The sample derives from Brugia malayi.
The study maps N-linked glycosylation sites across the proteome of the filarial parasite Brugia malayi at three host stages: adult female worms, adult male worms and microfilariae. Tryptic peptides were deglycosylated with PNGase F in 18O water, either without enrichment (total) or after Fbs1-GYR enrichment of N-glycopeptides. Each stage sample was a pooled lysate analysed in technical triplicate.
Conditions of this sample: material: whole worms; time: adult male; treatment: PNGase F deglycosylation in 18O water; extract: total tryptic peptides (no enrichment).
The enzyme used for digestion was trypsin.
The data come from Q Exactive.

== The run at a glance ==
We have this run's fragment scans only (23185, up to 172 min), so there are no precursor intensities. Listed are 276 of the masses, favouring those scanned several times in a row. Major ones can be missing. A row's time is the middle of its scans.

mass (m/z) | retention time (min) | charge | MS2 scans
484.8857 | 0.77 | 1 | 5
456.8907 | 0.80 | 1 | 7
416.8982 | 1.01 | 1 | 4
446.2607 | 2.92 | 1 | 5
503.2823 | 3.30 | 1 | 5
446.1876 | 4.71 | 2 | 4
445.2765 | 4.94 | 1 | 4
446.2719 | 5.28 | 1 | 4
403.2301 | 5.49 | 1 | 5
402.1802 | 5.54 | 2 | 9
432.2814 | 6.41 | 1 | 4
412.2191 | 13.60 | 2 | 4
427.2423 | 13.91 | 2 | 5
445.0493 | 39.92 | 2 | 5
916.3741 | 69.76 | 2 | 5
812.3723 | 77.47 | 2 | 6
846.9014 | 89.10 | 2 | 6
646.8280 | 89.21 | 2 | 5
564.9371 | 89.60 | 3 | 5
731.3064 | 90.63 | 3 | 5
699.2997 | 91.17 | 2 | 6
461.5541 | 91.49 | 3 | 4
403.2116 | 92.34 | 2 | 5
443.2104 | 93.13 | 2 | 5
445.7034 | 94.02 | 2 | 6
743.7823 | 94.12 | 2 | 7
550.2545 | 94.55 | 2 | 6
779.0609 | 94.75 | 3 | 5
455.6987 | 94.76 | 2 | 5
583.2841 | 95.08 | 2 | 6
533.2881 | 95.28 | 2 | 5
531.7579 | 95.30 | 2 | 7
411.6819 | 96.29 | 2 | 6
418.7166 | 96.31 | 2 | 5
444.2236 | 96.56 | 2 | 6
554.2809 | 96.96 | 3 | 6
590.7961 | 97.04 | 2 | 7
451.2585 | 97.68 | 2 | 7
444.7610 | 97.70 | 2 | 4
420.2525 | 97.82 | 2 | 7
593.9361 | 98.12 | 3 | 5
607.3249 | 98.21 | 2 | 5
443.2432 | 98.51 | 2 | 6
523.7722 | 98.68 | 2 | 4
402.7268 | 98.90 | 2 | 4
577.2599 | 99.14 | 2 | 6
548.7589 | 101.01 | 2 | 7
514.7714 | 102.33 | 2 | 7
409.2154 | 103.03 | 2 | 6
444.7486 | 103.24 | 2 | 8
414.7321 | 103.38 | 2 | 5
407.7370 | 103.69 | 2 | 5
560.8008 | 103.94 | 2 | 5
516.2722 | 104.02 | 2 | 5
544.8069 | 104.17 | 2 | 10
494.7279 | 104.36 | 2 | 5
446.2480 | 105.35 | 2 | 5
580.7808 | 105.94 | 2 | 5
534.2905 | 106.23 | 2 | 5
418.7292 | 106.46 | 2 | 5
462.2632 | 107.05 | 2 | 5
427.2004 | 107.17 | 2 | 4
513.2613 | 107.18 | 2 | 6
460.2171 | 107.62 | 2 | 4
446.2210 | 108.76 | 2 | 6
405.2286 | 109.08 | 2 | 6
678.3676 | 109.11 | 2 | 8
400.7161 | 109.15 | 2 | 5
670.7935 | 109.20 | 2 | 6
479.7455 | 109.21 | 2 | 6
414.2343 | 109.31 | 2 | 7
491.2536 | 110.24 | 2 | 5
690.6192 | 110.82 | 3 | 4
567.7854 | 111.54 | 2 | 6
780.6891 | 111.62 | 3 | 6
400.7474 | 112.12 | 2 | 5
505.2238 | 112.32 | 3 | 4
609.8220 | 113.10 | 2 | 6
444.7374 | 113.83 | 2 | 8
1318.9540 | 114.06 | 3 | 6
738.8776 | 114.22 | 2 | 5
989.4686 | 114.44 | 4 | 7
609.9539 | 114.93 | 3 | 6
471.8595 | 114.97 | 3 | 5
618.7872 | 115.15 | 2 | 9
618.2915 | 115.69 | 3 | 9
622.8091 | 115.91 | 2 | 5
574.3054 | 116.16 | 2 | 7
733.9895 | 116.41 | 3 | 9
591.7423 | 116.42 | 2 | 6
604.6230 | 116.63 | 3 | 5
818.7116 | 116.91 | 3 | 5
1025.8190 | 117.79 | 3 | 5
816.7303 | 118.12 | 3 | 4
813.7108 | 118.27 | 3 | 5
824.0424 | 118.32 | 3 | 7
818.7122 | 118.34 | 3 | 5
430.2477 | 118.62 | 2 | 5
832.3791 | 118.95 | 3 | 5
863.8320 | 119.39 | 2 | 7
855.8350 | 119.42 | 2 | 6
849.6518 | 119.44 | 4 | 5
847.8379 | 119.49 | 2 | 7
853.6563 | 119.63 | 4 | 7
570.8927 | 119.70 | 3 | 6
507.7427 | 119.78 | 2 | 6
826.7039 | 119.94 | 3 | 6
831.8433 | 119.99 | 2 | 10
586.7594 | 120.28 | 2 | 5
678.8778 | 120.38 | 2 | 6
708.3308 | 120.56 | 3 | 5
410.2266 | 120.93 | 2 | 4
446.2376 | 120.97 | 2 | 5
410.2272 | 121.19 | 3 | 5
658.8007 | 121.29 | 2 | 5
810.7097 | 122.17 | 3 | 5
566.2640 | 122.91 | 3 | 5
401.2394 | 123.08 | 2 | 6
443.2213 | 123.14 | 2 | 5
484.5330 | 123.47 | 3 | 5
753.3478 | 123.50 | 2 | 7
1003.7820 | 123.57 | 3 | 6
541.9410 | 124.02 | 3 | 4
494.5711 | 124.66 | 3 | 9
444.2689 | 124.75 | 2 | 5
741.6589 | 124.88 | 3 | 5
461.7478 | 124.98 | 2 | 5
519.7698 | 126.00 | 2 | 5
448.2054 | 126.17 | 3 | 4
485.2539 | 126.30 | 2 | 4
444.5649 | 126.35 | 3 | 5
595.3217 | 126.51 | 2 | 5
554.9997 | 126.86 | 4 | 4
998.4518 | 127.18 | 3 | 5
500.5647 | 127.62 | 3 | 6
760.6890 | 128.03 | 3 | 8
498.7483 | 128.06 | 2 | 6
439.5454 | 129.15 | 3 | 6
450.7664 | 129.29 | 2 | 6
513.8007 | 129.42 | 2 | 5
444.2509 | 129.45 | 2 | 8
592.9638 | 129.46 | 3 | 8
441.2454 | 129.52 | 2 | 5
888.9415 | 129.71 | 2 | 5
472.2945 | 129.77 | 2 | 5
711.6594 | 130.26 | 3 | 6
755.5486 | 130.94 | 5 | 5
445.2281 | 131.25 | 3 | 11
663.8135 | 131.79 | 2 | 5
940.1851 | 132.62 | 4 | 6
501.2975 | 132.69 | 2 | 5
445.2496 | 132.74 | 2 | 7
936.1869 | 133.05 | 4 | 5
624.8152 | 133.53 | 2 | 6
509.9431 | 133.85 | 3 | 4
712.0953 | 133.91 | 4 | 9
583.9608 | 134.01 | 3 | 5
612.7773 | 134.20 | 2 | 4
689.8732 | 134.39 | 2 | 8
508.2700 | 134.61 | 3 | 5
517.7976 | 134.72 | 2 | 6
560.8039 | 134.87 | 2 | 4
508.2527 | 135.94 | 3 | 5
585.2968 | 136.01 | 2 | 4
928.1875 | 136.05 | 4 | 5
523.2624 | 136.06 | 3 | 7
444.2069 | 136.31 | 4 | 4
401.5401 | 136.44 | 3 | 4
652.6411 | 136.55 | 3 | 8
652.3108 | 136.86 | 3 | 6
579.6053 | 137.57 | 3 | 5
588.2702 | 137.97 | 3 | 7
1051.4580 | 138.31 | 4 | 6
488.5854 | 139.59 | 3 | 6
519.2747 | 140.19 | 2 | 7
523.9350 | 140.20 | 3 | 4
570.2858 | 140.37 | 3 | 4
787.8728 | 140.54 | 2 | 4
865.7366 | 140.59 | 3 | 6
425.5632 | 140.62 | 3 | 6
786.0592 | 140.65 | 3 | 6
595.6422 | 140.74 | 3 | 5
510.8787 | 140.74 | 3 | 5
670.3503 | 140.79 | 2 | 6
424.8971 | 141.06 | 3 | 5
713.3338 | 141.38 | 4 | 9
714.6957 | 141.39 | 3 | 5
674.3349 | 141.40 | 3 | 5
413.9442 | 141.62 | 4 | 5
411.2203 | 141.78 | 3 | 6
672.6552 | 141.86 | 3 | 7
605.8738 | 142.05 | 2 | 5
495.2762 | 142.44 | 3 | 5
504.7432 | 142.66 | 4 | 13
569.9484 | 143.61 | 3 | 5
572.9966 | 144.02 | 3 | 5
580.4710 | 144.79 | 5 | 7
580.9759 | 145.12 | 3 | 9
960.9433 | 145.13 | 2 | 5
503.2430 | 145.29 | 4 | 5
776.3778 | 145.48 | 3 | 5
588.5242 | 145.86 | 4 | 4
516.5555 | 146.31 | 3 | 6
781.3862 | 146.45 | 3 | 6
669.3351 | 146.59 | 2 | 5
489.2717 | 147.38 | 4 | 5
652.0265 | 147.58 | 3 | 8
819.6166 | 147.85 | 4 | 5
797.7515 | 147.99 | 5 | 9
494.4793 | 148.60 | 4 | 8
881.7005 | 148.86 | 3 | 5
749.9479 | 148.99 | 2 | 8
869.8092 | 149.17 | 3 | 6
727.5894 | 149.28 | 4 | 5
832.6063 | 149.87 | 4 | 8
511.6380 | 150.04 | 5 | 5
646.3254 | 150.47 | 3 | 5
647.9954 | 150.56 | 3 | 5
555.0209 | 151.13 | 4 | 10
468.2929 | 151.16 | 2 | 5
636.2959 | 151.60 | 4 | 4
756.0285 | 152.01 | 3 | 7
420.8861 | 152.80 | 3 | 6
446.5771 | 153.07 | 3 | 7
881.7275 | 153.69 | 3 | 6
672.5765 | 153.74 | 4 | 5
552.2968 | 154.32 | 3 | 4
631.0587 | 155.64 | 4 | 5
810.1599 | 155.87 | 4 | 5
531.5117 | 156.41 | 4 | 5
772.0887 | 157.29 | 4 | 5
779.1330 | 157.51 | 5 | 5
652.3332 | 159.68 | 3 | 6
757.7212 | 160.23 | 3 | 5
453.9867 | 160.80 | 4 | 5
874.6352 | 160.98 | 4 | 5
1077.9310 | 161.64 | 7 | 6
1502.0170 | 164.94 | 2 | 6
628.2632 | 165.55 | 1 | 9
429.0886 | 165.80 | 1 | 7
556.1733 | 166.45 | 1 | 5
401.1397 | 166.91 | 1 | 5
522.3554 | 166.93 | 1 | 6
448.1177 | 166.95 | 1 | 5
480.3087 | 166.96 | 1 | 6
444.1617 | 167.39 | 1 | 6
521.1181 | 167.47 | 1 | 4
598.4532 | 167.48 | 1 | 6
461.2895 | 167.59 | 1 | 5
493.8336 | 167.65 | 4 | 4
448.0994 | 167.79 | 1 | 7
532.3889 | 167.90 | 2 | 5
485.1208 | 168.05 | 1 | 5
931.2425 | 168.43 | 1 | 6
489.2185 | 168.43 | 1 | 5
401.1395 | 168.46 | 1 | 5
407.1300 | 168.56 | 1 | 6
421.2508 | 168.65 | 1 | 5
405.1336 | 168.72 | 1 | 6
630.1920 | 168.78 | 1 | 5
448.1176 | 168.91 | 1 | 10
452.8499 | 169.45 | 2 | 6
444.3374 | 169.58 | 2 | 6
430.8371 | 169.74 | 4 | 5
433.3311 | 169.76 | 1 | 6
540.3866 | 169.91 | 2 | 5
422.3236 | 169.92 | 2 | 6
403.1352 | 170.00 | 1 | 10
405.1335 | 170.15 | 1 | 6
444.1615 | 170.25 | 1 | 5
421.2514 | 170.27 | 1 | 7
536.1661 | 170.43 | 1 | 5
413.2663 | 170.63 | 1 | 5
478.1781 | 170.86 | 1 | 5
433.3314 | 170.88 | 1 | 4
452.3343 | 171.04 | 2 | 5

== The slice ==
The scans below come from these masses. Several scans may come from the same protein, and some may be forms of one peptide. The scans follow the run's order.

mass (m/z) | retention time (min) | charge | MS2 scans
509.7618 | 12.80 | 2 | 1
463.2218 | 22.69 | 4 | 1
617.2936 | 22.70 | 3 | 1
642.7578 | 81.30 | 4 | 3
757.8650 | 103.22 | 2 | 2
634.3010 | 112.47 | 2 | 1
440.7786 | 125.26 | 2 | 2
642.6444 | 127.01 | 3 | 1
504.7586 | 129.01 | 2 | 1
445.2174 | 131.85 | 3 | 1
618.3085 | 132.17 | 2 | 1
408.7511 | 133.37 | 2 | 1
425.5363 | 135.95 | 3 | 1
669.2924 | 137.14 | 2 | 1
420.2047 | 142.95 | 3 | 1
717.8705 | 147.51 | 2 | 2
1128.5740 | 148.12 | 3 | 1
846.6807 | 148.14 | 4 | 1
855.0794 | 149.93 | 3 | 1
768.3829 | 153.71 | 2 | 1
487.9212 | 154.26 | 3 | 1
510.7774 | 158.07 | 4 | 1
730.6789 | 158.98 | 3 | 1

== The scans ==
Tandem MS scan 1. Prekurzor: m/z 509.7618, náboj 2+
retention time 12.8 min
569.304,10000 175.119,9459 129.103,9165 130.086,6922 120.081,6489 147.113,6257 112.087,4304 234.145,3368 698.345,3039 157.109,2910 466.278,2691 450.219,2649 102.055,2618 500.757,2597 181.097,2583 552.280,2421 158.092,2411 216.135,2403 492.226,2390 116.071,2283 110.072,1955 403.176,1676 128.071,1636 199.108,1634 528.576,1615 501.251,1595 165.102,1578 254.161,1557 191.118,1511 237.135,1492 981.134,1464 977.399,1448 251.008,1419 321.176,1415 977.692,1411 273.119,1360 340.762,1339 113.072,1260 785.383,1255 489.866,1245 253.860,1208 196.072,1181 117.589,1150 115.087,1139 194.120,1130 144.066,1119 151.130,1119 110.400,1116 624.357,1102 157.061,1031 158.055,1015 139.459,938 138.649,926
Sequences that fit:
1) RPTVDESSK [99%]
Annotated peaks: 102.055 -> Imm-E, 112.087 -> Imm-R-NH3, 129.103 -> y1-H2O, 130.086 -> y1-NH3, 147.113 -> y1, 216.135 -> y2-H2O, 234.145 -> y2, 237.135 -> b2-NH3, 254.161 -> b2, 321.176 -> y3, 450.219 -> y4, 500.757 -> parent-H2O++, 501.251 -> parent-NH3++, 552.280 -> b5-NH3, 569.304 -> b5, 698.345 -> b6, 785.383 -> b7

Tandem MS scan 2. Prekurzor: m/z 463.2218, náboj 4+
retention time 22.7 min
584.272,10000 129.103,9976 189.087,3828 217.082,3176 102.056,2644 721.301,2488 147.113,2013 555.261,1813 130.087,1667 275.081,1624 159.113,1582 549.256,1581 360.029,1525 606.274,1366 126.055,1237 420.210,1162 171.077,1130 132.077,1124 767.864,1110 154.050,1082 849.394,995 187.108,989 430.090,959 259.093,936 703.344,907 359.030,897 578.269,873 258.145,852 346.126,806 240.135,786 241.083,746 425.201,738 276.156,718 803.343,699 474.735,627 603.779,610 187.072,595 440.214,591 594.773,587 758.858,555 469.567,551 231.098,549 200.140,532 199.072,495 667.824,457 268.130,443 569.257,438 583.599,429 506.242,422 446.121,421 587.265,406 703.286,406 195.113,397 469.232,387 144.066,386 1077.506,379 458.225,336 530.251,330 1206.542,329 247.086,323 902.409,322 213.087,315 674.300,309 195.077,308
Sequences that fit:
1) VSEEAKEEVKDGEGSEK [99%]
Annotated peaks: 102.056 -> Imm-E, 129.103 -> y1-H2O, 130.087 -> y1-NH3, 147.113 -> y1, 159.113 -> a2, 187.072 -> int GE, 187.108 -> b2, 189.087 -> int SE-CO, 199.072 -> int SE-H2O, 200.140 -> int AK, 217.082 -> int SE, 231.098 -> int EE-CO, 241.083 -> int EE-H2O, 258.145 -> y2-H2O, 259.093 -> int EE, 276.156 -> y2, 346.126 -> int SEE, 420.210 -> y4, 425.201 -> y8++, 458.225 -> int EEAK, 469.232 -> y13+++, 469.567 -> y13+++ M+1, 474.735 -> y9++, 530.251 -> y10-H2O++, 549.256 -> y5, 555.261 -> y15+++, 584.272 -> y16+++, 594.773 -> y11-H2O++, 603.779 -> y11++, 606.274 -> y6, 667.824 -> y12++, 703.286 -> y7-H2O, 703.344 -> y13++, 721.301 -> y7, 758.858 -> y14-H2O++, 767.864 -> y14++, 849.394 -> y8, 902.409 -> b8, 1077.506 -> y10, 1206.542 -> y11

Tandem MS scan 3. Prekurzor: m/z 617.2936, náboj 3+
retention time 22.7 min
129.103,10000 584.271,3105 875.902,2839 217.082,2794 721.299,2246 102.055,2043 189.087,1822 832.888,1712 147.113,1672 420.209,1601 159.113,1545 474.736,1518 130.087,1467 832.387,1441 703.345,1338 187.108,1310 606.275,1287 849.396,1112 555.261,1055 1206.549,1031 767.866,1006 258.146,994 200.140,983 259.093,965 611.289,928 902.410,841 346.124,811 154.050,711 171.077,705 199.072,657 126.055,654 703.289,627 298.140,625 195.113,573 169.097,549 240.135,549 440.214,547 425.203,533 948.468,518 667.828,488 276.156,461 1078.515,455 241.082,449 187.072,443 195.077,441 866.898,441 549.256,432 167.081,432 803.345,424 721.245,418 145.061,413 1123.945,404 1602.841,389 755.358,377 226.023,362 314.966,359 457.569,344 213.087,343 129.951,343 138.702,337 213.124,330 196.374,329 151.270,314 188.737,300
The same neutral mass as scan 2, at another charge and at about the same time. Shared peaks include that scan's y8++, y9++, y11, y12++, y13++, y14++, y15+++ and y16+++.
Sequences that fit:
1) VSEEAKEEVKDGEGSEK [99%]
Annotated peaks: 102.055 -> Imm-E, 129.103 -> y1-H2O, 130.087 -> y1-NH3, 145.061 -> int GS, 147.113 -> y1, 159.113 -> a2, 169.097 -> b2-H2O, 187.072 -> int GE, 187.108 -> b2, 189.087 -> int SE-CO, 199.072 -> int SE-H2O, 200.140 -> int AK, 217.082 -> int SE, 241.082 -> int EE-H2O, 258.146 -> y2-H2O, 259.093 -> int EE, 276.156 -> y2, 298.140 -> b3-H2O, 346.124 -> int SEE, 420.209 -> y4, 425.203 -> y8++, 474.736 -> y9++, 549.256 -> y5, 555.261 -> y15+++, 584.271 -> y16+++, 606.275 -> y6, 611.289 -> parent-H2O+++, 667.828 -> y12++, 703.289 -> y7-H2O, 703.345 -> y13++, 721.299 -> y7, 755.358 -> b7-H2O, 767.866 -> y14++, 832.387 -> y15++, 832.888 -> y15++ M+1, 849.396 -> y8, 866.898 -> y16-H2O++, 875.902 -> y16++, 902.410 -> b8, 948.468 -> y9, 1206.549 -> y11

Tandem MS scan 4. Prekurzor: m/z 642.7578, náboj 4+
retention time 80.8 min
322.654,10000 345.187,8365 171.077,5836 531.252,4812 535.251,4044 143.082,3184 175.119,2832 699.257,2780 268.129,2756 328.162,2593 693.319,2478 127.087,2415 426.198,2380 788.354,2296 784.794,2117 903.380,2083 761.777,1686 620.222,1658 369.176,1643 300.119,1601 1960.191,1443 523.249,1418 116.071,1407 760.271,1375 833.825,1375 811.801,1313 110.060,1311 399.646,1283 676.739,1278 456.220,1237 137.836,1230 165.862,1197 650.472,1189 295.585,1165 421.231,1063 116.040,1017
Sequences that fit: unidentified

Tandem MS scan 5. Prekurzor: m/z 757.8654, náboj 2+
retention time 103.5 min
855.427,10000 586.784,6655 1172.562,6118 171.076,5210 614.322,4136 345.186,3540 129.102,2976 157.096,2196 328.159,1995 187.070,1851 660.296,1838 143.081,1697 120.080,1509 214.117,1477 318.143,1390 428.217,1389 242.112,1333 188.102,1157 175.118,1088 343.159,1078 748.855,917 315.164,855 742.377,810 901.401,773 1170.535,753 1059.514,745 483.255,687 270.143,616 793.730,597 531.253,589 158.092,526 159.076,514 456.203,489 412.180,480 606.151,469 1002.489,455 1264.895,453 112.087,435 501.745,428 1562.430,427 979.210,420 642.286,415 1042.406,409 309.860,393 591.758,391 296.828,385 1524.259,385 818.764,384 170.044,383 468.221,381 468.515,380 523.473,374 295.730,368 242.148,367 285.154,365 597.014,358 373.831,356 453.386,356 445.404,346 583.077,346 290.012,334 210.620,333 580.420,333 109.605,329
Sequences that fit:
1) GVGEP[+15.9949]GFP[+15.9949]GAP[+15.9949]GVP[+15.9949]GR [75%]
2) something else [25%]
Annotated peaks: 112.087 -> Imm-R-NH3, 120.080 -> Imm-F, 129.102 -> a2, 143.081 -> int P[+15.9949]G-CO, 157.096 -> b2, 158.092 -> y1-NH3, 159.076 -> int GE-CO, 171.076 -> int P[+15.9949]G, 175.118 -> y1, 187.070 -> int GE, 214.117 -> b3, 242.112 -> int P[+15.9949]GA, 270.143 -> int P[+15.9949]GV, 315.164 -> a4, 318.143 -> int P[+15.9949]GF, 328.159 -> y3-NH3, 343.159 -> b4, 345.186 -> y3, 412.180 -> int P[+15.9949]GAP[+15.9949]G, 428.217 -> y9++, 456.203 -> b5, 586.784 -> y12++, 614.322 -> y6, 642.286 -> b7-H2O, 660.296 -> b7, 742.377 -> y8, 748.855 -> parent-H2O++, 855.427 -> y9, 901.401 -> b10, 1002.489 -> y10, 1059.514 -> y11, 1170.535 -> b13, 1172.562 -> y12

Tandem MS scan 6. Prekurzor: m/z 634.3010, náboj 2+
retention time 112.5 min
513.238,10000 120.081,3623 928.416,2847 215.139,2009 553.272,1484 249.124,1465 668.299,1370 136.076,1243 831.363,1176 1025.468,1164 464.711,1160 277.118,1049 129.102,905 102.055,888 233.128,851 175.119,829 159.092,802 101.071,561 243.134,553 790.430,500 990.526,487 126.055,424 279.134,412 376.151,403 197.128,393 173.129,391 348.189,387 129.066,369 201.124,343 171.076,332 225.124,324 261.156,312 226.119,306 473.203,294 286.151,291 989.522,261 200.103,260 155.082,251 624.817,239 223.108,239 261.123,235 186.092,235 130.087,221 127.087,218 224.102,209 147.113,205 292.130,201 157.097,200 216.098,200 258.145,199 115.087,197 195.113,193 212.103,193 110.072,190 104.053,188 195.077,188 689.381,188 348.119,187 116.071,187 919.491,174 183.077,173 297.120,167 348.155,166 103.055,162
Sequences that fit:
1) ELPPYDSYQR [99%]
Annotated peaks: 101.071 -> Imm-Q, 102.055 -> a1, 136.076 -> Imm-Y, 175.119 -> y1, 195.113 -> int PP, 215.139 -> a2, 225.124 -> b2-H2O, 233.128 -> int PY-CO, 243.134 -> b2, 261.123 -> int PY, 286.151 -> y2-NH3, 292.130 -> int YQ, 376.151 -> int PYD, 464.711 -> y7++, 473.203 -> int PPYD, 513.238 -> y8++, 553.272 -> y4, 668.299 -> y5, 831.363 -> y6, 928.416 -> y7, 1025.468 -> y8
Another precursor seems to contribute: FEAQTVELSNK, charge 2, m/z 633.32; its peaks: 147.113 -> y1, 261.156 -> y2, 277.118 -> b2, 348.155 -> b3, 348.189 -> y3, 689.381 -> y6, 790.430 -> y7, 989.522 -> y9

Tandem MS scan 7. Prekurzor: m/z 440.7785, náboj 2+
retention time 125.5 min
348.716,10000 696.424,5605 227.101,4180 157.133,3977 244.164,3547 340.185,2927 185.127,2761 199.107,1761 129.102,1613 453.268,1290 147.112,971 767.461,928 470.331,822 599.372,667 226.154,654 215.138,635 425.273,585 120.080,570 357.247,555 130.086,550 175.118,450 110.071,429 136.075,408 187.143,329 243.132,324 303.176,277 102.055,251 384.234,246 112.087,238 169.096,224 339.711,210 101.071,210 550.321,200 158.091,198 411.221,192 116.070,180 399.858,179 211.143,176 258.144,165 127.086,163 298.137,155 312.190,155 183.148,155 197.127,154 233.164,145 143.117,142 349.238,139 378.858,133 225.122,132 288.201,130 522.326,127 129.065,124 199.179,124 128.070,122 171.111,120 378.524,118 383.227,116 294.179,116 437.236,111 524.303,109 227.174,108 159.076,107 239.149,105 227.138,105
Sequences that fit:
1) IAPEILPK [99%]
Annotated peaks: 102.055 -> Imm-E, 129.102 -> y1-H2O, 130.086 -> y1-NH3, 147.112 -> y1, 157.133 -> a2, 169.096 -> int AP, 183.148 -> int LP-CO, 185.127 -> b2, 199.107 -> int PE-CO, 199.179 -> int IL-CO, 211.143 -> int LP, 215.138 -> int EI-CO, 225.122 -> int EI-H2O, 226.154 -> y2-H2O, 227.101 -> int PE, 227.138 -> y2-NH3, 227.174 -> int IL, 243.132 -> int EI, 244.164 -> y2, 298.137 -> int APE, 339.711 -> y6-H2O++, 340.185 -> int PEI, 348.716 -> y6++, 357.247 -> y3, 383.227 -> a4, 384.234 -> y7++, 411.221 -> b4, 453.268 -> int PEIL, 470.331 -> y4, 524.303 -> b5, 550.321 -> int PEILP, 599.372 -> y5, 696.424 -> y6, 767.461 -> y7

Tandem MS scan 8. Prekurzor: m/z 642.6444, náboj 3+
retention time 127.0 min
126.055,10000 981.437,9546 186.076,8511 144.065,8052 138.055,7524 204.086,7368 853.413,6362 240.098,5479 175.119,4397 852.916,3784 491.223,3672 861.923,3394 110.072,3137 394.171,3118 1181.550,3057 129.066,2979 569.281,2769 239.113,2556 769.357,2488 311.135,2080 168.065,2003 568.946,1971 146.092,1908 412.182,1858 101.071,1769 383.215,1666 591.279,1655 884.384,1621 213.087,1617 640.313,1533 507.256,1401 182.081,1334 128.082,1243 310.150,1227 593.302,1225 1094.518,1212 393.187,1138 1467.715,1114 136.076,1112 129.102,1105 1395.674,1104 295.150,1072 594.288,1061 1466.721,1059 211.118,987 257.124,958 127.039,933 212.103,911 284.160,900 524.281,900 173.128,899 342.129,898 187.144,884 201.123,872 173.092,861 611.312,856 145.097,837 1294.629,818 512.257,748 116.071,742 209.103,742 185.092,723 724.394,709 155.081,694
Sequences that fit:
1) QQATISLPDEQEAHR plus O-linked sugar of composition HexNAc1 (+203.079 Da), site not determined [90%]
Annotated peaks: 101.071 -> a1, 110.072 -> Imm-H, 138.055 -> ox HexNAc fragment, 144.065 -> ox HexNAc fragment, 145.097 -> int AT-CO, 155.081 -> int AT-H2O, 168.065 -> ox HexNAc-2H2O, 173.092 -> int AT, 173.128 -> int IS-CO, 175.119 -> y1, 185.092 -> int PD-CO, 186.076 -> ox HexNAc-H2O, 201.123 -> int IS, 204.086 -> ox HexNAc, 209.103 -> int AH, 213.087 -> int PD, 239.113 -> b2-H2O, 240.098 -> b2-NH3, 257.124 -> b2, 295.150 -> y2-NH3, 310.150 -> b3-H2O, 311.135 -> b3-NH3, 342.129 -> int PDE, 383.215 -> y3, 412.182 -> b4-NH3, 491.223 -> y8++, 512.257 -> y4, 524.281 -> b5-H2O, 591.279 -> y10++, 611.312 -> b6-H2O, 640.313 -> y5, 724.394 -> b7-H2O, 769.357 -> y6, 861.923 -> Y0++, 884.384 -> y7, 981.437 -> y8, 1094.518 -> y9, 1181.550 -> y10, 1294.629 -> y11, 1395.674 -> y12, 1466.721 -> y13, 1467.715 -> y13 M+1

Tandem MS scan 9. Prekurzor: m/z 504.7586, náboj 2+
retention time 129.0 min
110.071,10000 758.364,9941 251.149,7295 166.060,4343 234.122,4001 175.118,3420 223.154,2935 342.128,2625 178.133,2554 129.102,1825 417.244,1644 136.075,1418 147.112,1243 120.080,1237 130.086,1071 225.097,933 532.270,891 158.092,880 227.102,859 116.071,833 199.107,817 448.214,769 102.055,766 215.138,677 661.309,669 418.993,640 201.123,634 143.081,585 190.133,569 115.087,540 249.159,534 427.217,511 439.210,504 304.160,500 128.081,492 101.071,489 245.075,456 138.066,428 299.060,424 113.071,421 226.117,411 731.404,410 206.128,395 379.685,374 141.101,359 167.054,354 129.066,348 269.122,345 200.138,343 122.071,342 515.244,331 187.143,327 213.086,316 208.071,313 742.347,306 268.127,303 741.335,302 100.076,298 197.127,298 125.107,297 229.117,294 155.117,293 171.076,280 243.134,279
Sequences that fit:
1) LHPEDIER [99%]
Annotated peaks: 102.055 -> Imm-E, 110.071 -> Imm-H, 158.092 -> y1-NH3, 175.118 -> y1, 199.107 -> int PE-CO, 201.123 -> int DI-CO, 215.138 -> int IE-CO, 223.154 -> a2, 227.102 -> int PE, 229.117 -> int DI, 243.134 -> int IE, 245.075 -> int ED, 251.149 -> b2, 304.160 -> y2, 342.128 -> int PED, 379.685 -> y6++, 417.244 -> y3, 439.210 -> y7-H2O++, 448.214 -> y7++, 515.244 -> y4-NH3, 532.270 -> y4, 661.309 -> y5, 741.335 -> y6-NH3, 758.364 -> y6

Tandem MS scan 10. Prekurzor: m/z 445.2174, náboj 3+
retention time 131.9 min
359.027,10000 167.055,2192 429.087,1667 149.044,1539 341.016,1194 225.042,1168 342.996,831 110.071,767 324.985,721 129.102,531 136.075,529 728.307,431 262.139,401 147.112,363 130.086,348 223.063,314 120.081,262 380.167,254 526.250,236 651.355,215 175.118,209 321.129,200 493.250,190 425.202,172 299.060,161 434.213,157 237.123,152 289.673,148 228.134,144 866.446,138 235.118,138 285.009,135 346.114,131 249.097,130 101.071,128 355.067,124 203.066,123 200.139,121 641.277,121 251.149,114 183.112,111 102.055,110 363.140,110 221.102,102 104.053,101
Sequences that fit:
1) NQHLISDTYDK [90%]
Annotated peaks: 101.071 -> Imm-Q, 110.071 -> Imm-H, 129.102 -> y1-H2O, 130.086 -> y1-NH3, 136.075 -> Imm-Y, 147.112 -> y1, 262.139 -> y2, 363.140 -> b3-NH3, 380.167 -> b3, 425.202 -> y3, 493.250 -> b4, 526.250 -> y4, 641.277 -> y5, 728.307 -> y6

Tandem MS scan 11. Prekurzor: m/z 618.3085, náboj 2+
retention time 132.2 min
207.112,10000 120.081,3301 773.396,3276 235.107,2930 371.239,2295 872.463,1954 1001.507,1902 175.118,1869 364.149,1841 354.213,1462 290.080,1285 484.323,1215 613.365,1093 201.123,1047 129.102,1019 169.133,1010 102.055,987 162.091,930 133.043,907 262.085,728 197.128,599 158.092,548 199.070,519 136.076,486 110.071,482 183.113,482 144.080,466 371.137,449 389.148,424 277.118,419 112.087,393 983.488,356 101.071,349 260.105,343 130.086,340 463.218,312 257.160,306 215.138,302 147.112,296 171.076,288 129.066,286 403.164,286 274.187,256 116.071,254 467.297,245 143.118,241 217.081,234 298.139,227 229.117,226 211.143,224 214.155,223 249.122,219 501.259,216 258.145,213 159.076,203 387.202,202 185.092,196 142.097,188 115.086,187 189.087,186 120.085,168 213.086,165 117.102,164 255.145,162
Sequences that fit:
1) SFEVC[+57.0215]ELPVR [99%]
Annotated peaks: 102.055 -> Imm-E, 112.087 -> Imm-R-NH3, 120.081 -> Imm-F, 133.043 -> Imm-C(cam), 158.092 -> y1-NH3, 169.133 -> int PV-CO, 175.118 -> y1, 197.128 -> int PV, 201.123 -> int EV-CO, 207.112 -> a2, 211.143 -> int LP, 229.117 -> int EV, 235.107 -> b2, 249.122 -> int FE-CO, 257.160 -> y2-NH3, 260.105 -> int VC[+57.0215], 262.085 -> int C[+57.0215]E-CO, 274.187 -> y2, 277.118 -> int FE, 290.080 -> int C[+57.0215]E, 354.213 -> y3-NH3, 364.149 -> b3, 371.137 -> int EVC[+57.0215]-H2O, 371.239 -> y3, 387.202 -> y6++, 389.148 -> int EVC[+57.0215], 403.164 -> int C[+57.0215]EL, 463.218 -> b4, 467.297 -> y4-NH3, 484.323 -> y4, 501.259 -> y8++, 613.365 -> y5, 773.396 -> y6, 872.463 -> y7, 983.488 -> y8-H2O, 1001.507 -> y8

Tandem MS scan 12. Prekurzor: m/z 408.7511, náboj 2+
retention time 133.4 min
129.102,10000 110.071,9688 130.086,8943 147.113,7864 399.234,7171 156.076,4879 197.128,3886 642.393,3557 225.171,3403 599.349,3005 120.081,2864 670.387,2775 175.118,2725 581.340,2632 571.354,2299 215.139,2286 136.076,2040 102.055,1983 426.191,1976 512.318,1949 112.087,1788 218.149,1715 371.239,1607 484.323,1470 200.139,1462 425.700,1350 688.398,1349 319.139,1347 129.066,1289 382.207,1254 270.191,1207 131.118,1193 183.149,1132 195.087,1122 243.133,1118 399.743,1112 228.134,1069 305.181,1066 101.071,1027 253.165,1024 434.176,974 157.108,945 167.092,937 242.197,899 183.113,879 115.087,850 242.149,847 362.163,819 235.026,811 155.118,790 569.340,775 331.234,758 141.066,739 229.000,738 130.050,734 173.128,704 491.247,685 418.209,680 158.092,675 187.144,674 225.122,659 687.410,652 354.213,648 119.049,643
Sequences that fit:
1) RIEISAK [98%]
Annotated peaks: 102.055 -> Imm-E, 112.087 -> Imm-R-NH3, 129.102 -> y1-H2O, 130.086 -> y1-NH3, 147.113 -> y1, 200.139 -> y2-H2O, 218.149 -> y2, 242.197 -> a2, 253.165 -> b2-NH3, 270.191 -> b2, 305.181 -> y3, 371.239 -> a3, 382.207 -> b3-NH3, 399.234 -> b3, 399.743 -> parent-H2O++, 484.323 -> a4, 512.318 -> b4, 571.354 -> a5, 581.340 -> b5-H2O, 599.349 -> b5, 642.393 -> a6, 670.387 -> b6

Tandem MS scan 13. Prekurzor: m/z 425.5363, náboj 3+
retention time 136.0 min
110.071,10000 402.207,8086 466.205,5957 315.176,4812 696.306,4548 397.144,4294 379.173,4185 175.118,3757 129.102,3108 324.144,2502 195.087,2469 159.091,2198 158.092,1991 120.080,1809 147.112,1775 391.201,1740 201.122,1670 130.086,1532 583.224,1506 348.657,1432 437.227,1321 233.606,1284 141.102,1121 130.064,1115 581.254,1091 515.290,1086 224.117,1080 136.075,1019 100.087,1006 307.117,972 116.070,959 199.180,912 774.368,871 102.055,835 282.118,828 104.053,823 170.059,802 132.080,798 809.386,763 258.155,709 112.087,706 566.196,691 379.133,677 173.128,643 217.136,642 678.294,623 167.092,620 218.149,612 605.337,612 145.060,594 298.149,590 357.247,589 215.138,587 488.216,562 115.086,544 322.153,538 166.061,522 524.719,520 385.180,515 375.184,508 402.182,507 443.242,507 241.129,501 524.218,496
Sequences that fit:
1) IWHGSDLSGM[+15.9949]R [99%]
Annotated peaks: 104.053 -> Imm-M, 110.071 -> Imm-H, 112.087 -> Imm-R-NH3, 145.060 -> int GS, 158.092 -> y1-NH3, 159.091 -> Imm-W, 167.092 -> int HG-CO, 173.128 -> int LS-CO, 175.118 -> y1, 195.087 -> int HG, 201.122 -> int LS, 233.606 -> y4++, 258.155 -> y2-CH4SO, 282.118 -> int HGS, 315.176 -> y3-CH4SO, 322.153 -> y2, 324.144 -> int WH, 348.657 -> b6++, 379.173 -> y3, 397.144 -> int HGSD, 402.207 -> y4-CH4SO, 437.227 -> b3, 466.205 -> y4, 488.216 -> y9++, 515.290 -> y5-CH4SO, 581.254 -> y10++, 678.294 -> b6-H2O, 696.306 -> b6, 774.368 -> y8-CH4SO, 809.386 -> b7

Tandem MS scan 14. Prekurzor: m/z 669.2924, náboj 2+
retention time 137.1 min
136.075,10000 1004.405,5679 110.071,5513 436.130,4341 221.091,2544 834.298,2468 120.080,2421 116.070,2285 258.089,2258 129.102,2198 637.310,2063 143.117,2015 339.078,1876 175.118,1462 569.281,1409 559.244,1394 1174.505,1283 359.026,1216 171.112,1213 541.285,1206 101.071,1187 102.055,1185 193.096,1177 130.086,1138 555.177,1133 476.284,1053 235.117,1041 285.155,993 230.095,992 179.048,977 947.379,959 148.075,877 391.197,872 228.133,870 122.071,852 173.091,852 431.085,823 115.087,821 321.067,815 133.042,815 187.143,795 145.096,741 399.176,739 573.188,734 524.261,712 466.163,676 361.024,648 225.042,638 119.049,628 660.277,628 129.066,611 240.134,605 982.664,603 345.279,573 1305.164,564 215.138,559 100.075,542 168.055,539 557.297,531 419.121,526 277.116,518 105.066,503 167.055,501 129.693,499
Sequences that fit:
1) YGIGLNFHPC[+57.0215]C[+57.0215] [99%]
Annotated peaks: 110.071 -> Imm-H, 120.080 -> Imm-F, 133.042 -> Imm-C(cam), 136.075 -> Imm-Y, 143.117 -> int GI-CO, 171.112 -> int GI, 179.048 -> y1, 193.096 -> a2, 221.091 -> b2, 228.133 -> int LN, 230.095 -> int PC[+57.0215]-CO, 235.117 -> int HP, 258.089 -> int PC[+57.0215], 285.155 -> int GLN, 321.067 -> y2-H2O, 339.078 -> y2, 391.197 -> b4, 399.176 -> int NFH, 436.130 -> y3, 555.177 -> y4-H2O, 559.244 -> y9++, 573.188 -> y4, 660.277 -> parent-H2O++, 834.298 -> y6, 947.379 -> y7, 1004.405 -> y8, 1174.505 -> y10

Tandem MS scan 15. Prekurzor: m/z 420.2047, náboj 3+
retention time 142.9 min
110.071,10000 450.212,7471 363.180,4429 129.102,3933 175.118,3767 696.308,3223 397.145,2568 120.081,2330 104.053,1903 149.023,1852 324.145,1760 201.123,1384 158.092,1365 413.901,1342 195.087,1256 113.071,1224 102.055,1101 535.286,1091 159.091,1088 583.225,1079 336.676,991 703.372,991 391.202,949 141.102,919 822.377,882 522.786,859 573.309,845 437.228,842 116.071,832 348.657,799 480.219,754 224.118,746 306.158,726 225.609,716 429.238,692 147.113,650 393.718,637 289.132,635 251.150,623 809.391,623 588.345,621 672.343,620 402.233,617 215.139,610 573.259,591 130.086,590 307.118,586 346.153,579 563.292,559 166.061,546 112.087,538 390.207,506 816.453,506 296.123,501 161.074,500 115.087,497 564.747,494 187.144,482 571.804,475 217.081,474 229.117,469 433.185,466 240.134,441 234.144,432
Against scan 13, the neutral mass is about 15.99 Da lighter. Recurring here: that scan's b3, b6, b6++, b7 and y1. Shifted by that mass, divided by the ion's charge: that scan's y2 to 306.158, y3 to 363.180, y4 to 450.212, y4++ to 225.609, y9++ to 480.219.
Sequences that fit:
1) IWHGSDLSGMR [99%]
Annotated peaks: 104.053 -> Imm-M, 110.071 -> Imm-H, 112.087 -> Imm-R-NH3, 158.092 -> y1-NH3, 159.091 -> Imm-W, 175.118 -> y1, 195.087 -> int HG, 201.123 -> int LS, 225.609 -> y4++, 229.117 -> int DL, 289.132 -> y2-NH3, 306.158 -> y2, 324.145 -> int WH, 346.153 -> y3-NH3, 348.657 -> b6++, 363.180 -> y3, 397.145 -> int HGSD, 433.185 -> y4-NH3, 437.228 -> b3, 450.212 -> y4, 480.219 -> y9++, 563.292 -> y5, 564.747 -> y10-NH3++, 573.259 -> y10++, 696.308 -> b6, 809.391 -> b7, 822.377 -> y8

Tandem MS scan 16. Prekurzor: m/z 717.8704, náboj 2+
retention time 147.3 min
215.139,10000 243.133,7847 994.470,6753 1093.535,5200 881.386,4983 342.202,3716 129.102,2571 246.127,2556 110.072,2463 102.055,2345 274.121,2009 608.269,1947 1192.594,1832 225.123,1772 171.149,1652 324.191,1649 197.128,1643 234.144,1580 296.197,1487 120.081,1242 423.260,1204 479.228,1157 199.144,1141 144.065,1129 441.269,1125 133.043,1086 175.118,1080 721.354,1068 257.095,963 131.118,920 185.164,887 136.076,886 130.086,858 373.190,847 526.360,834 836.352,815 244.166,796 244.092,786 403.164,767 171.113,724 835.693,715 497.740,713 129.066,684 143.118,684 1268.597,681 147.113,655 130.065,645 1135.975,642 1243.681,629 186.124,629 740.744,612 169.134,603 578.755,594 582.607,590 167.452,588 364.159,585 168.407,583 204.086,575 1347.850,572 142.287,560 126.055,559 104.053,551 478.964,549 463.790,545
Sequences that fit:
1) ELVVLC[+57.0215]IENMSK [99%]
Annotated peaks: 102.055 -> a1, 104.053 -> Imm-M, 129.102 -> y1-H2O, 130.086 -> y1-NH3, 133.043 -> Imm-C(cam), 147.113 -> y1, 171.149 -> int VV-CO, 199.144 -> int VV, 215.139 -> a2, 225.123 -> b2-H2O, 234.144 -> y2, 243.133 -> b2, 244.092 -> int EN, 246.127 -> int LC[+57.0215]-CO, 274.121 -> int LC[+57.0215], 324.191 -> b3-H2O, 342.202 -> b3, 373.190 -> int VLC[+57.0215], 403.164 -> int C[+57.0215]IE, 423.260 -> b4-H2O, 441.269 -> b4, 479.228 -> y4, 497.740 -> y8++, 608.269 -> y5, 721.354 -> y6, 881.386 -> y7, 994.470 -> y8, 1093.535 -> y9, 1192.594 -> y10

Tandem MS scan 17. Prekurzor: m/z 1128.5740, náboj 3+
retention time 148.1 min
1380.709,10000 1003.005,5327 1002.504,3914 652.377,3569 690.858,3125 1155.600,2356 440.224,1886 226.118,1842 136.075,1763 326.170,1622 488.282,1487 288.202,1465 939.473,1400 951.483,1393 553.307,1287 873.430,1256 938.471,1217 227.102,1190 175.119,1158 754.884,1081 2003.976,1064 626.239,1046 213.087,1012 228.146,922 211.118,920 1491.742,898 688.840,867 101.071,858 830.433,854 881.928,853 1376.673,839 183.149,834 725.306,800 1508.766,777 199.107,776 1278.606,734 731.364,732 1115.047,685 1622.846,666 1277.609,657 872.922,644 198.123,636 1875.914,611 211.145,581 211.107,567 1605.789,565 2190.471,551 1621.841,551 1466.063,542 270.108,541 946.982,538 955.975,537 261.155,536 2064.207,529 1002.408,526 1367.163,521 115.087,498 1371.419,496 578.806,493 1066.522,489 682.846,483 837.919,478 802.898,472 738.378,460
Sequences that fit:
1) ARPDIVPSDGGPDVVESALQPQPEVVQDAEIR [99%]
Annotated peaks: 101.071 -> Imm-Q, 175.119 -> y1, 198.123 -> int QP-CO, 199.107 -> int PE-CO, 211.118 -> b2-NH3, 213.087 -> int PD, 226.118 -> int QP, 227.102 -> int PE, 228.146 -> b2, 270.108 -> int GPD, 288.202 -> y2, 326.170 -> int PDI, 440.224 -> b4, 488.282 -> y4, 553.307 -> b5, 652.377 -> b6, 688.840 -> b14++, 690.858 -> y12++, 731.364 -> y6, 738.378 -> b15++, 754.884 -> y13++, 802.898 -> b16++, 830.433 -> y7, 872.922 -> b18-H2O++, 873.430 -> b18-NH3++, 881.928 -> b18++, 938.471 -> b19++, 951.483 -> b9, 1002.504 -> b20++, 1003.005 -> b20++ M+1, 1115.047 -> b22++, 1155.600 -> y10, 1277.609 -> b13, 1278.606 -> b13 M+1, 1376.673 -> b14, 1380.709 -> y12, 1491.742 -> y13-NH3, 1508.766 -> y13, 1621.841 -> y14, 1622.846 -> y14 M+1, 1875.914 -> b19, 2003.976 -> b20

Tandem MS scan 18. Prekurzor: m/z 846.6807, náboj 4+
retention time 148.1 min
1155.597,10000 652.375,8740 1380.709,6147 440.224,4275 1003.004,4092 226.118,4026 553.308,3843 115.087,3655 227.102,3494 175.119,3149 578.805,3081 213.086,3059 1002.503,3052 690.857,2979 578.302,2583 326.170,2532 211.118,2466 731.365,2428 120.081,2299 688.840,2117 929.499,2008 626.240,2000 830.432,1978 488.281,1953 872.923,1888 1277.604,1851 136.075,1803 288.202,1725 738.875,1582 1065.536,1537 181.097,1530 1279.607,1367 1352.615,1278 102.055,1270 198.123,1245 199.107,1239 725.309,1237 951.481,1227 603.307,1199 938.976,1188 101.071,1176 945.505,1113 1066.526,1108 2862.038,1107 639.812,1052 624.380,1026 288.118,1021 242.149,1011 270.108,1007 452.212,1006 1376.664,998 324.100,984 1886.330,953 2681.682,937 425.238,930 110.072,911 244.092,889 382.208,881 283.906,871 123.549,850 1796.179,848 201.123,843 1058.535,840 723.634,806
The same neutral mass as scan 17, in a different charge state and at about the same time. The peaks in common include scan 17's y1, y2, y4, y6, y7, y10, y12 and y12++.
Sequences that fit:
1) ARPDIVPSDGGPDVVESALQPQPEVVQDAEIR [99%]
Annotated peaks: 101.071 -> Imm-Q, 102.055 -> Imm-E, 175.119 -> y1, 198.123 -> int QP-CO, 199.107 -> int PE-CO, 211.118 -> b2-NH3, 213.086 -> int PD, 226.118 -> int QP, 227.102 -> int PE, 242.149 -> int LQ, 244.092 -> int QD, 270.108 -> int GPD, 288.118 -> int ESA, 288.202 -> y2, 326.170 -> int PDI, 425.238 -> int PDIV, 440.224 -> b4, 452.212 -> int PQPE, 488.281 -> y4, 553.308 -> b5, 578.302 -> y10++, 578.805 -> y10++ M+1, 603.307 -> y5, 624.380 -> a6, 652.375 -> b6, 688.840 -> b14++, 690.857 -> y12++, 731.365 -> y6, 830.432 -> y7, 872.923 -> b18-H2O++, 929.499 -> y8, 951.481 -> b9, 1002.503 -> b20++, 1003.004 -> b20++ M+1, 1058.535 -> y9, 1065.536 -> b11, 1155.597 -> y10, 1277.604 -> b13, 1376.664 -> b14, 1380.709 -> y12

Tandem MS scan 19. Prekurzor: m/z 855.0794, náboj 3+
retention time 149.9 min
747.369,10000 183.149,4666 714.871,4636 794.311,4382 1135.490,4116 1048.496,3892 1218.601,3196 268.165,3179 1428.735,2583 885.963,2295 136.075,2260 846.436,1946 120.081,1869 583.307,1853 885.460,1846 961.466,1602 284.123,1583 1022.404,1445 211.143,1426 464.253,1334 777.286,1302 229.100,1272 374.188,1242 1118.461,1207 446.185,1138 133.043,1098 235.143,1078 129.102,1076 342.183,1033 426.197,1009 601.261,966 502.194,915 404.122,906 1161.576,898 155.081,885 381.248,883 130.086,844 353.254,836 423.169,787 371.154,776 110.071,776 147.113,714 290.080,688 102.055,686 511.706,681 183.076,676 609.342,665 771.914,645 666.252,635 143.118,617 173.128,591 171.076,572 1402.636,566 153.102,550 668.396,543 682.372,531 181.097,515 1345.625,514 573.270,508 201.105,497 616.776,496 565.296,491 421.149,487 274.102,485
Sequences that fit:
1) VYC[+57.0215]ENQPMLPIGLSDVPGESMVK [99%]
Annotated peaks: 102.055 -> Imm-E, 129.102 -> y1-H2O, 130.086 -> y1-NH3, 133.043 -> Imm-C(cam), 136.075 -> Imm-Y, 147.113 -> y1, 155.081 -> int PG, 183.149 -> int LP-CO, 201.105 -> int PM-CO, 211.143 -> int LP, 229.100 -> int PM, 235.143 -> a2, 268.165 -> int PIG, 274.102 -> int GES, 284.123 -> int PGE, 290.080 -> int C[+57.0215]E, 342.183 -> int PML, 371.154 -> int PGES, 374.188 -> y7++, 381.248 -> int LPIG, 404.122 -> int C[+57.0215]EN, 423.169 -> b3, 464.253 -> y4, 502.194 -> int PGESM, 583.307 -> int PIGLSD, 601.261 -> int PGESMV, 609.342 -> int PMLPIG, 666.252 -> b5, 714.871 -> y14++, 747.369 -> y7, 777.286 -> b6-NH3, 794.311 -> b6, 846.436 -> y8, 885.460 -> y17++, 885.963 -> y17++ M+1, 961.466 -> y9, 1022.404 -> b8, 1048.496 -> y10, 1118.461 -> b9-NH3, 1135.490 -> b9, 1161.576 -> y11, 1218.601 -> y12, 1345.625 -> b11, 1402.636 -> b12, 1428.735 -> y14

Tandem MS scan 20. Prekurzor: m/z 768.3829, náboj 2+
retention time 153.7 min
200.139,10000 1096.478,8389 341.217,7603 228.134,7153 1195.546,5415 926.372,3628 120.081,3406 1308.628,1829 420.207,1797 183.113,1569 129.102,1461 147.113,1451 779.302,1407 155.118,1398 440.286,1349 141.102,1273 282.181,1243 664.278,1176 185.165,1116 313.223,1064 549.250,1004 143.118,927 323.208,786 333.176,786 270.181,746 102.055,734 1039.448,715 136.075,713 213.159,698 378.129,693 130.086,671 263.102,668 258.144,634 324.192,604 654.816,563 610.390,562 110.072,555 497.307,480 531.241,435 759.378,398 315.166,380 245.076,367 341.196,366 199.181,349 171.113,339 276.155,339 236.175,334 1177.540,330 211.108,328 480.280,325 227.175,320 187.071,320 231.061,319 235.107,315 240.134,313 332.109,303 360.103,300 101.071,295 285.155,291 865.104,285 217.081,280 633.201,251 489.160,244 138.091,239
Sequences that fit:
1) NLLVGIFDDESGEK [99%]
Annotated peaks: 102.055 -> Imm-E, 120.081 -> Imm-F, 129.102 -> y1-H2O, 130.086 -> y1-NH3, 143.118 -> int GI-CO, 147.113 -> y1, 171.113 -> int GI, 185.165 -> int LV-CO, 187.071 -> int GE, 199.181 -> int LL-CO, 200.139 -> a2, 211.108 -> b2-NH3, 213.159 -> int LV, 217.081 -> int ES, 227.175 -> int LL, 228.134 -> b2, 231.061 -> int DD, 235.107 -> int FD-CO, 245.076 -> int DE, 258.144 -> y2-H2O, 263.102 -> int FD, 270.181 -> int LVG, 276.155 -> y2, 313.223 -> a3, 315.166 -> y3-H2O, 323.208 -> b3-H2O, 324.192 -> b3-NH3, 332.109 -> int DES, 333.176 -> y3, 341.217 -> b3, 360.103 -> int DDE, 378.129 -> int FDD, 420.207 -> y4, 440.286 -> b4, 480.280 -> b5-NH3, 497.307 -> b5, 531.241 -> y5-H2O, 549.250 -> y5, 610.390 -> b6, 654.816 -> y12++, 664.278 -> y6, 759.378 -> parent-H2O++, 779.302 -> y7, 926.372 -> y8, 1039.448 -> y9, 1096.478 -> y10, 1177.540 -> y11-H2O, 1195.546 -> y11, 1308.628 -> y12

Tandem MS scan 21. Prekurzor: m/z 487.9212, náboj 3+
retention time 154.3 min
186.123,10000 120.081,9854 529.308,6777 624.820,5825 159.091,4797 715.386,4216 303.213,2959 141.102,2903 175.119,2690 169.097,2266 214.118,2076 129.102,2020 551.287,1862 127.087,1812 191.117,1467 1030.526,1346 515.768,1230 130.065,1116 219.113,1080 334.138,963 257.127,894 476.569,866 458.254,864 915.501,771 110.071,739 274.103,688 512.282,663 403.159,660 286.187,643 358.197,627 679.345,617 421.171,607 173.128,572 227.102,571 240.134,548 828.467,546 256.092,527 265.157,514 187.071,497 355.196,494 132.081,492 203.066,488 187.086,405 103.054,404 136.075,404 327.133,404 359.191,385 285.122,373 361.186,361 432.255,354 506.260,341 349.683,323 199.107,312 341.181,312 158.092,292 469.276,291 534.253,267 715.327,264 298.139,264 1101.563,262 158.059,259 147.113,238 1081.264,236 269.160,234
Sequences that fit:
1) NVFADSIWPEKR [99%]
Annotated peaks: 120.081 -> Imm-F, 158.092 -> y1-NH3, 159.091 -> Imm-W, 175.119 -> y1, 186.123 -> a2, 187.071 -> int AD, 191.117 -> int FA-CO, 199.107 -> int PE-CO, 203.066 -> int DS, 214.118 -> b2, 219.113 -> int FA, 227.102 -> int PE, 256.092 -> int ADS-H2O, 265.157 -> y4++, 274.103 -> int ADS, 286.187 -> y2-NH3, 303.213 -> y2, 334.138 -> int FAD, 349.683 -> y5-NH3++, 355.196 -> int PEK, 358.197 -> y5++, 361.186 -> b3, 421.171 -> int FADS, 432.255 -> y3, 458.254 -> y7++, 512.282 -> y4-NH3, 515.768 -> y8++, 529.308 -> y4, 551.287 -> y9++, 624.820 -> y10++, 715.386 -> y5, 828.467 -> y6, 915.501 -> y7, 1030.526 -> y8, 1101.563 -> y9

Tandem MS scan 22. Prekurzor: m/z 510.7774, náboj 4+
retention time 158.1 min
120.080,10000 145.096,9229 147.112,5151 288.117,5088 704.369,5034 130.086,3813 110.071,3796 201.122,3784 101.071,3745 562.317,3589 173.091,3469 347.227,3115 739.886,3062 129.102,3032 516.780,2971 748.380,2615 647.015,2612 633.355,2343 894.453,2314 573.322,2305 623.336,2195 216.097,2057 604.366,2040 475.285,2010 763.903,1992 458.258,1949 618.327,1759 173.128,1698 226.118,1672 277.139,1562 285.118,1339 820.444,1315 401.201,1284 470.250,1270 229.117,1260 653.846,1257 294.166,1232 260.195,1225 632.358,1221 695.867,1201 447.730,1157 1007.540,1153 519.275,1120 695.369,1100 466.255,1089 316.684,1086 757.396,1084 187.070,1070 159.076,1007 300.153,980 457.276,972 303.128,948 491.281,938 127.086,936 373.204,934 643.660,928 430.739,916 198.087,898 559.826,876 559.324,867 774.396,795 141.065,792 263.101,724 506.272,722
Sequences that fit:
1) TADIIHRPQIFDASQSIK [99%]
Annotated peaks: 101.071 -> Imm-Q, 110.071 -> Imm-H, 120.080 -> Imm-F, 129.102 -> y1-H2O, 130.086 -> y1-NH3, 141.065 -> int AS-H2O, 145.096 -> a2, 147.112 -> y1, 159.076 -> int AS, 173.091 -> b2, 173.128 -> int SI-CO, 187.070 -> int AD, 198.087 -> int SQ-H2O, 201.122 -> int SI, 216.097 -> int SQ, 226.118 -> int PQ, 229.117 -> int DI, 260.195 -> y2, 263.101 -> int FD, 285.118 -> int SQS-H2O, 288.117 -> b3, 294.166 -> int HR, 300.153 -> int ADI, 303.128 -> int SQS, 347.227 -> y3, 373.204 -> a4, 401.201 -> b4, 457.276 -> y4-H2O, 458.258 -> y4-NH3, 475.285 -> y4, 506.272 -> parent-H2O++++, 516.780 -> b9++, 519.275 -> int HRPQ, 562.317 -> y5, 573.322 -> b10++, 623.336 -> y16+++, 633.355 -> y6, 647.015 -> y17+++, 695.369 -> y12++, 695.867 -> y12++ M+1, 704.369 -> b12++, 739.886 -> b13++, 748.380 -> y7, 763.903 -> y13++, 774.396 -> b14-H2O++, 820.444 -> y14++

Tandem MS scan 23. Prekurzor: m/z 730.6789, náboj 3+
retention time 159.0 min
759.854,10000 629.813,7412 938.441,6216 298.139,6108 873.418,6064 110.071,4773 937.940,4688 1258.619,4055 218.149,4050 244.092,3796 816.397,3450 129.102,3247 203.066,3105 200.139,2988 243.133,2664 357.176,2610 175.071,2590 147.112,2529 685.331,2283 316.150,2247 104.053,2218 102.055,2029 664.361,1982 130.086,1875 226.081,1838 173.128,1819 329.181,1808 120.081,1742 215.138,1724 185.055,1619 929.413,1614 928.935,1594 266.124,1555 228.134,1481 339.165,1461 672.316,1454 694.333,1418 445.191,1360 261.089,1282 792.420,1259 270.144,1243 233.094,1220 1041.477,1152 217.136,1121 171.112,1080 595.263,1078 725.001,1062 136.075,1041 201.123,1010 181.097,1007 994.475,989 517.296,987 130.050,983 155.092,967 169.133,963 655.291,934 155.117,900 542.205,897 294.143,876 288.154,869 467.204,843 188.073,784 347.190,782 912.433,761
Sequences that fit:
1) DSIENLMEPTMHQFGLEAK [99%]
Annotated peaks: 102.055 -> Imm-E, 104.053 -> Imm-M, 110.071 -> Imm-H, 120.081 -> Imm-F, 129.102 -> y1-H2O, 130.086 -> y1-NH3, 147.112 -> y1, 171.112 -> int GL, 175.071 -> a2, 185.055 -> b2-H2O, 200.139 -> y2-H2O, 201.123 -> y2-NH3, 203.066 -> b2, 215.138 -> int IE-CO, 218.149 -> y2, 226.081 -> int EN-H2O, 228.134 -> int NL, 233.094 -> int TM, 243.133 -> int IE, 244.092 -> int EN, 261.089 -> int ME, 266.124 -> int HQ, 288.154 -> a3, 298.139 -> b3-H2O, 316.150 -> b3, 329.181 -> y3-H2O, 339.165 -> int IEN-H2O, 347.190 -> y3, 357.176 -> int IEN, 445.191 -> b4, 467.204 -> int PTMH, 517.296 -> y5, 542.205 -> b5-NH3, 595.263 -> int PTMHQ, 629.813 -> y11++, 655.291 -> b6-NH3, 664.361 -> y6, 672.316 -> b6, 685.331 -> y12-H2O++, 694.333 -> y12++, 725.001 -> parent-NH3+++, 759.854 -> y13++, 792.420 -> y7, 816.397 -> y14++, 873.418 -> y15++, 928.935 -> y16-H2O++, 937.940 -> y16++, 938.441 -> y16++ M+1, 994.475 -> y17++, 1258.619 -> y11

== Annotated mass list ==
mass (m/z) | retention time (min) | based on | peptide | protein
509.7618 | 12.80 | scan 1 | RPTVDESSK | Collagenase NC10 and Endostatin family protein (A0A4E9FM88)
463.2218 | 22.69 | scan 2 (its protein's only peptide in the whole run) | VSEEAKEEVKDGEGSEK | Bm10410 (A0A0K0IN56) (rests on one peptide)
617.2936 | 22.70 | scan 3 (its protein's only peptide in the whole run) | VSEEAKEEVKDGEGSEK | Bm10410 (A0A0K0IN56) (rests on one peptide)
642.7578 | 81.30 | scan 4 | unknown | -
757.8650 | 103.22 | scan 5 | GVGEP[+15.9949]GFP[+15.9949]GAP[+15.9949]GVP[+15.9949]GR (uncertain) | Collagenase NC10 and Endostatin family protein (A0A4E9FM88), if the peptide is right
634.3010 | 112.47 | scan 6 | ELPPYDSYQR | Collagenase NC10 and Endostatin family protein (A0A4E9FM88)
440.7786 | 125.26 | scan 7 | IAPEILPK | Collagenase NC10 and Endostatin family protein (A0A4E9FM88)
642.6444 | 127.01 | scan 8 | QQATISLPDEQEAHR plus O-linked sugar of composition HexNAc1 (+203.079 Da), site not determined | Collagenase NC10 and Endostatin family protein (A0A4E9FM88)
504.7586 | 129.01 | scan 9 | LHPEDIER | Collagenase NC10 and Endostatin family protein (A0A4E9FM88)
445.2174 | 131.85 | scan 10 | NQHLISDTYDK | Collagenase NC10 and Endostatin family protein (A0A4E9FM88)
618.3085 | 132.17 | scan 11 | SFEVC[+57.0215]ELPVR | Bma-copb-2
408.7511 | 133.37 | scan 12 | RIEISAK | Bma-copb-2
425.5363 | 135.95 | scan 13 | IWHGSDLSGM[+15.9949]R | Collagenase NC10 and Endostatin family protein (A0A4E9FM88)
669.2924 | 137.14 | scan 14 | YGIGLNFHPC[+57.0215]C[+57.0215] | Bma-vdac-1
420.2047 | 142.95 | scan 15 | IWHGSDLSGMR | Collagenase NC10 and Endostatin family protein (A0A4E9FM88)
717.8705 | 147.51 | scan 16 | ELVVLC[+57.0215]IENMSK | Collagenase NC10 and Endostatin family protein (A0A4E9FM88)
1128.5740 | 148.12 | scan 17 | ARPDIVPSDGGPDVVESALQPQPEVVQDAEIR | Bma-copb-2
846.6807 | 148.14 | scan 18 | ARPDIVPSDGGPDVVESALQPQPEVVQDAEIR | Bma-copb-2
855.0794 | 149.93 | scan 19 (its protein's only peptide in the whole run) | VYC[+57.0215]ENQPMLPIGLSDVPGESMVK | Casein kinase II subunit beta (A8QBV5) (rests on one peptide)
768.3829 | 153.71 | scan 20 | NLLVGIFDDESGEK | 1810034M08Rik protein, putative (A0A0H5S2X3)
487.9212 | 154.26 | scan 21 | NVFADSIWPEKR | Collagenase NC10 and Endostatin family protein (A0A4E9FM88)
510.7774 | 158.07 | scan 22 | TADIIHRPQIFDASQSIK | Collagenase NC10 and Endostatin family protein (A0A4E9FM88)
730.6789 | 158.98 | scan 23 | DSIENLMEPTMHQFGLEAK | Collagenase NC10 and Endostatin family protein (A0A4E9FM88)

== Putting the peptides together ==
- Scans 1, 6, 7, 8, 9, 10, 13, 15, 16, 21, 22 and 23: 11 peptides of Collagenase NC10 and Endostatin family protein (Bm8092, A0A4E9FM88). These scans cover residues 369-395, 582-589, 617-626, 747-755, 793-803, 807-824, 962-976, 1105-1127 and 1168-1179 of its 1195 residues. Scan 5 may belong here too.
- Scans 11, 12, 17 and 18: 3 peptides of Beta'-coat protein (Bma-copb-2, A0A0H5SR49). These scans cover residues 52-61, 463-469 and 993-1024 of its 1058 residues.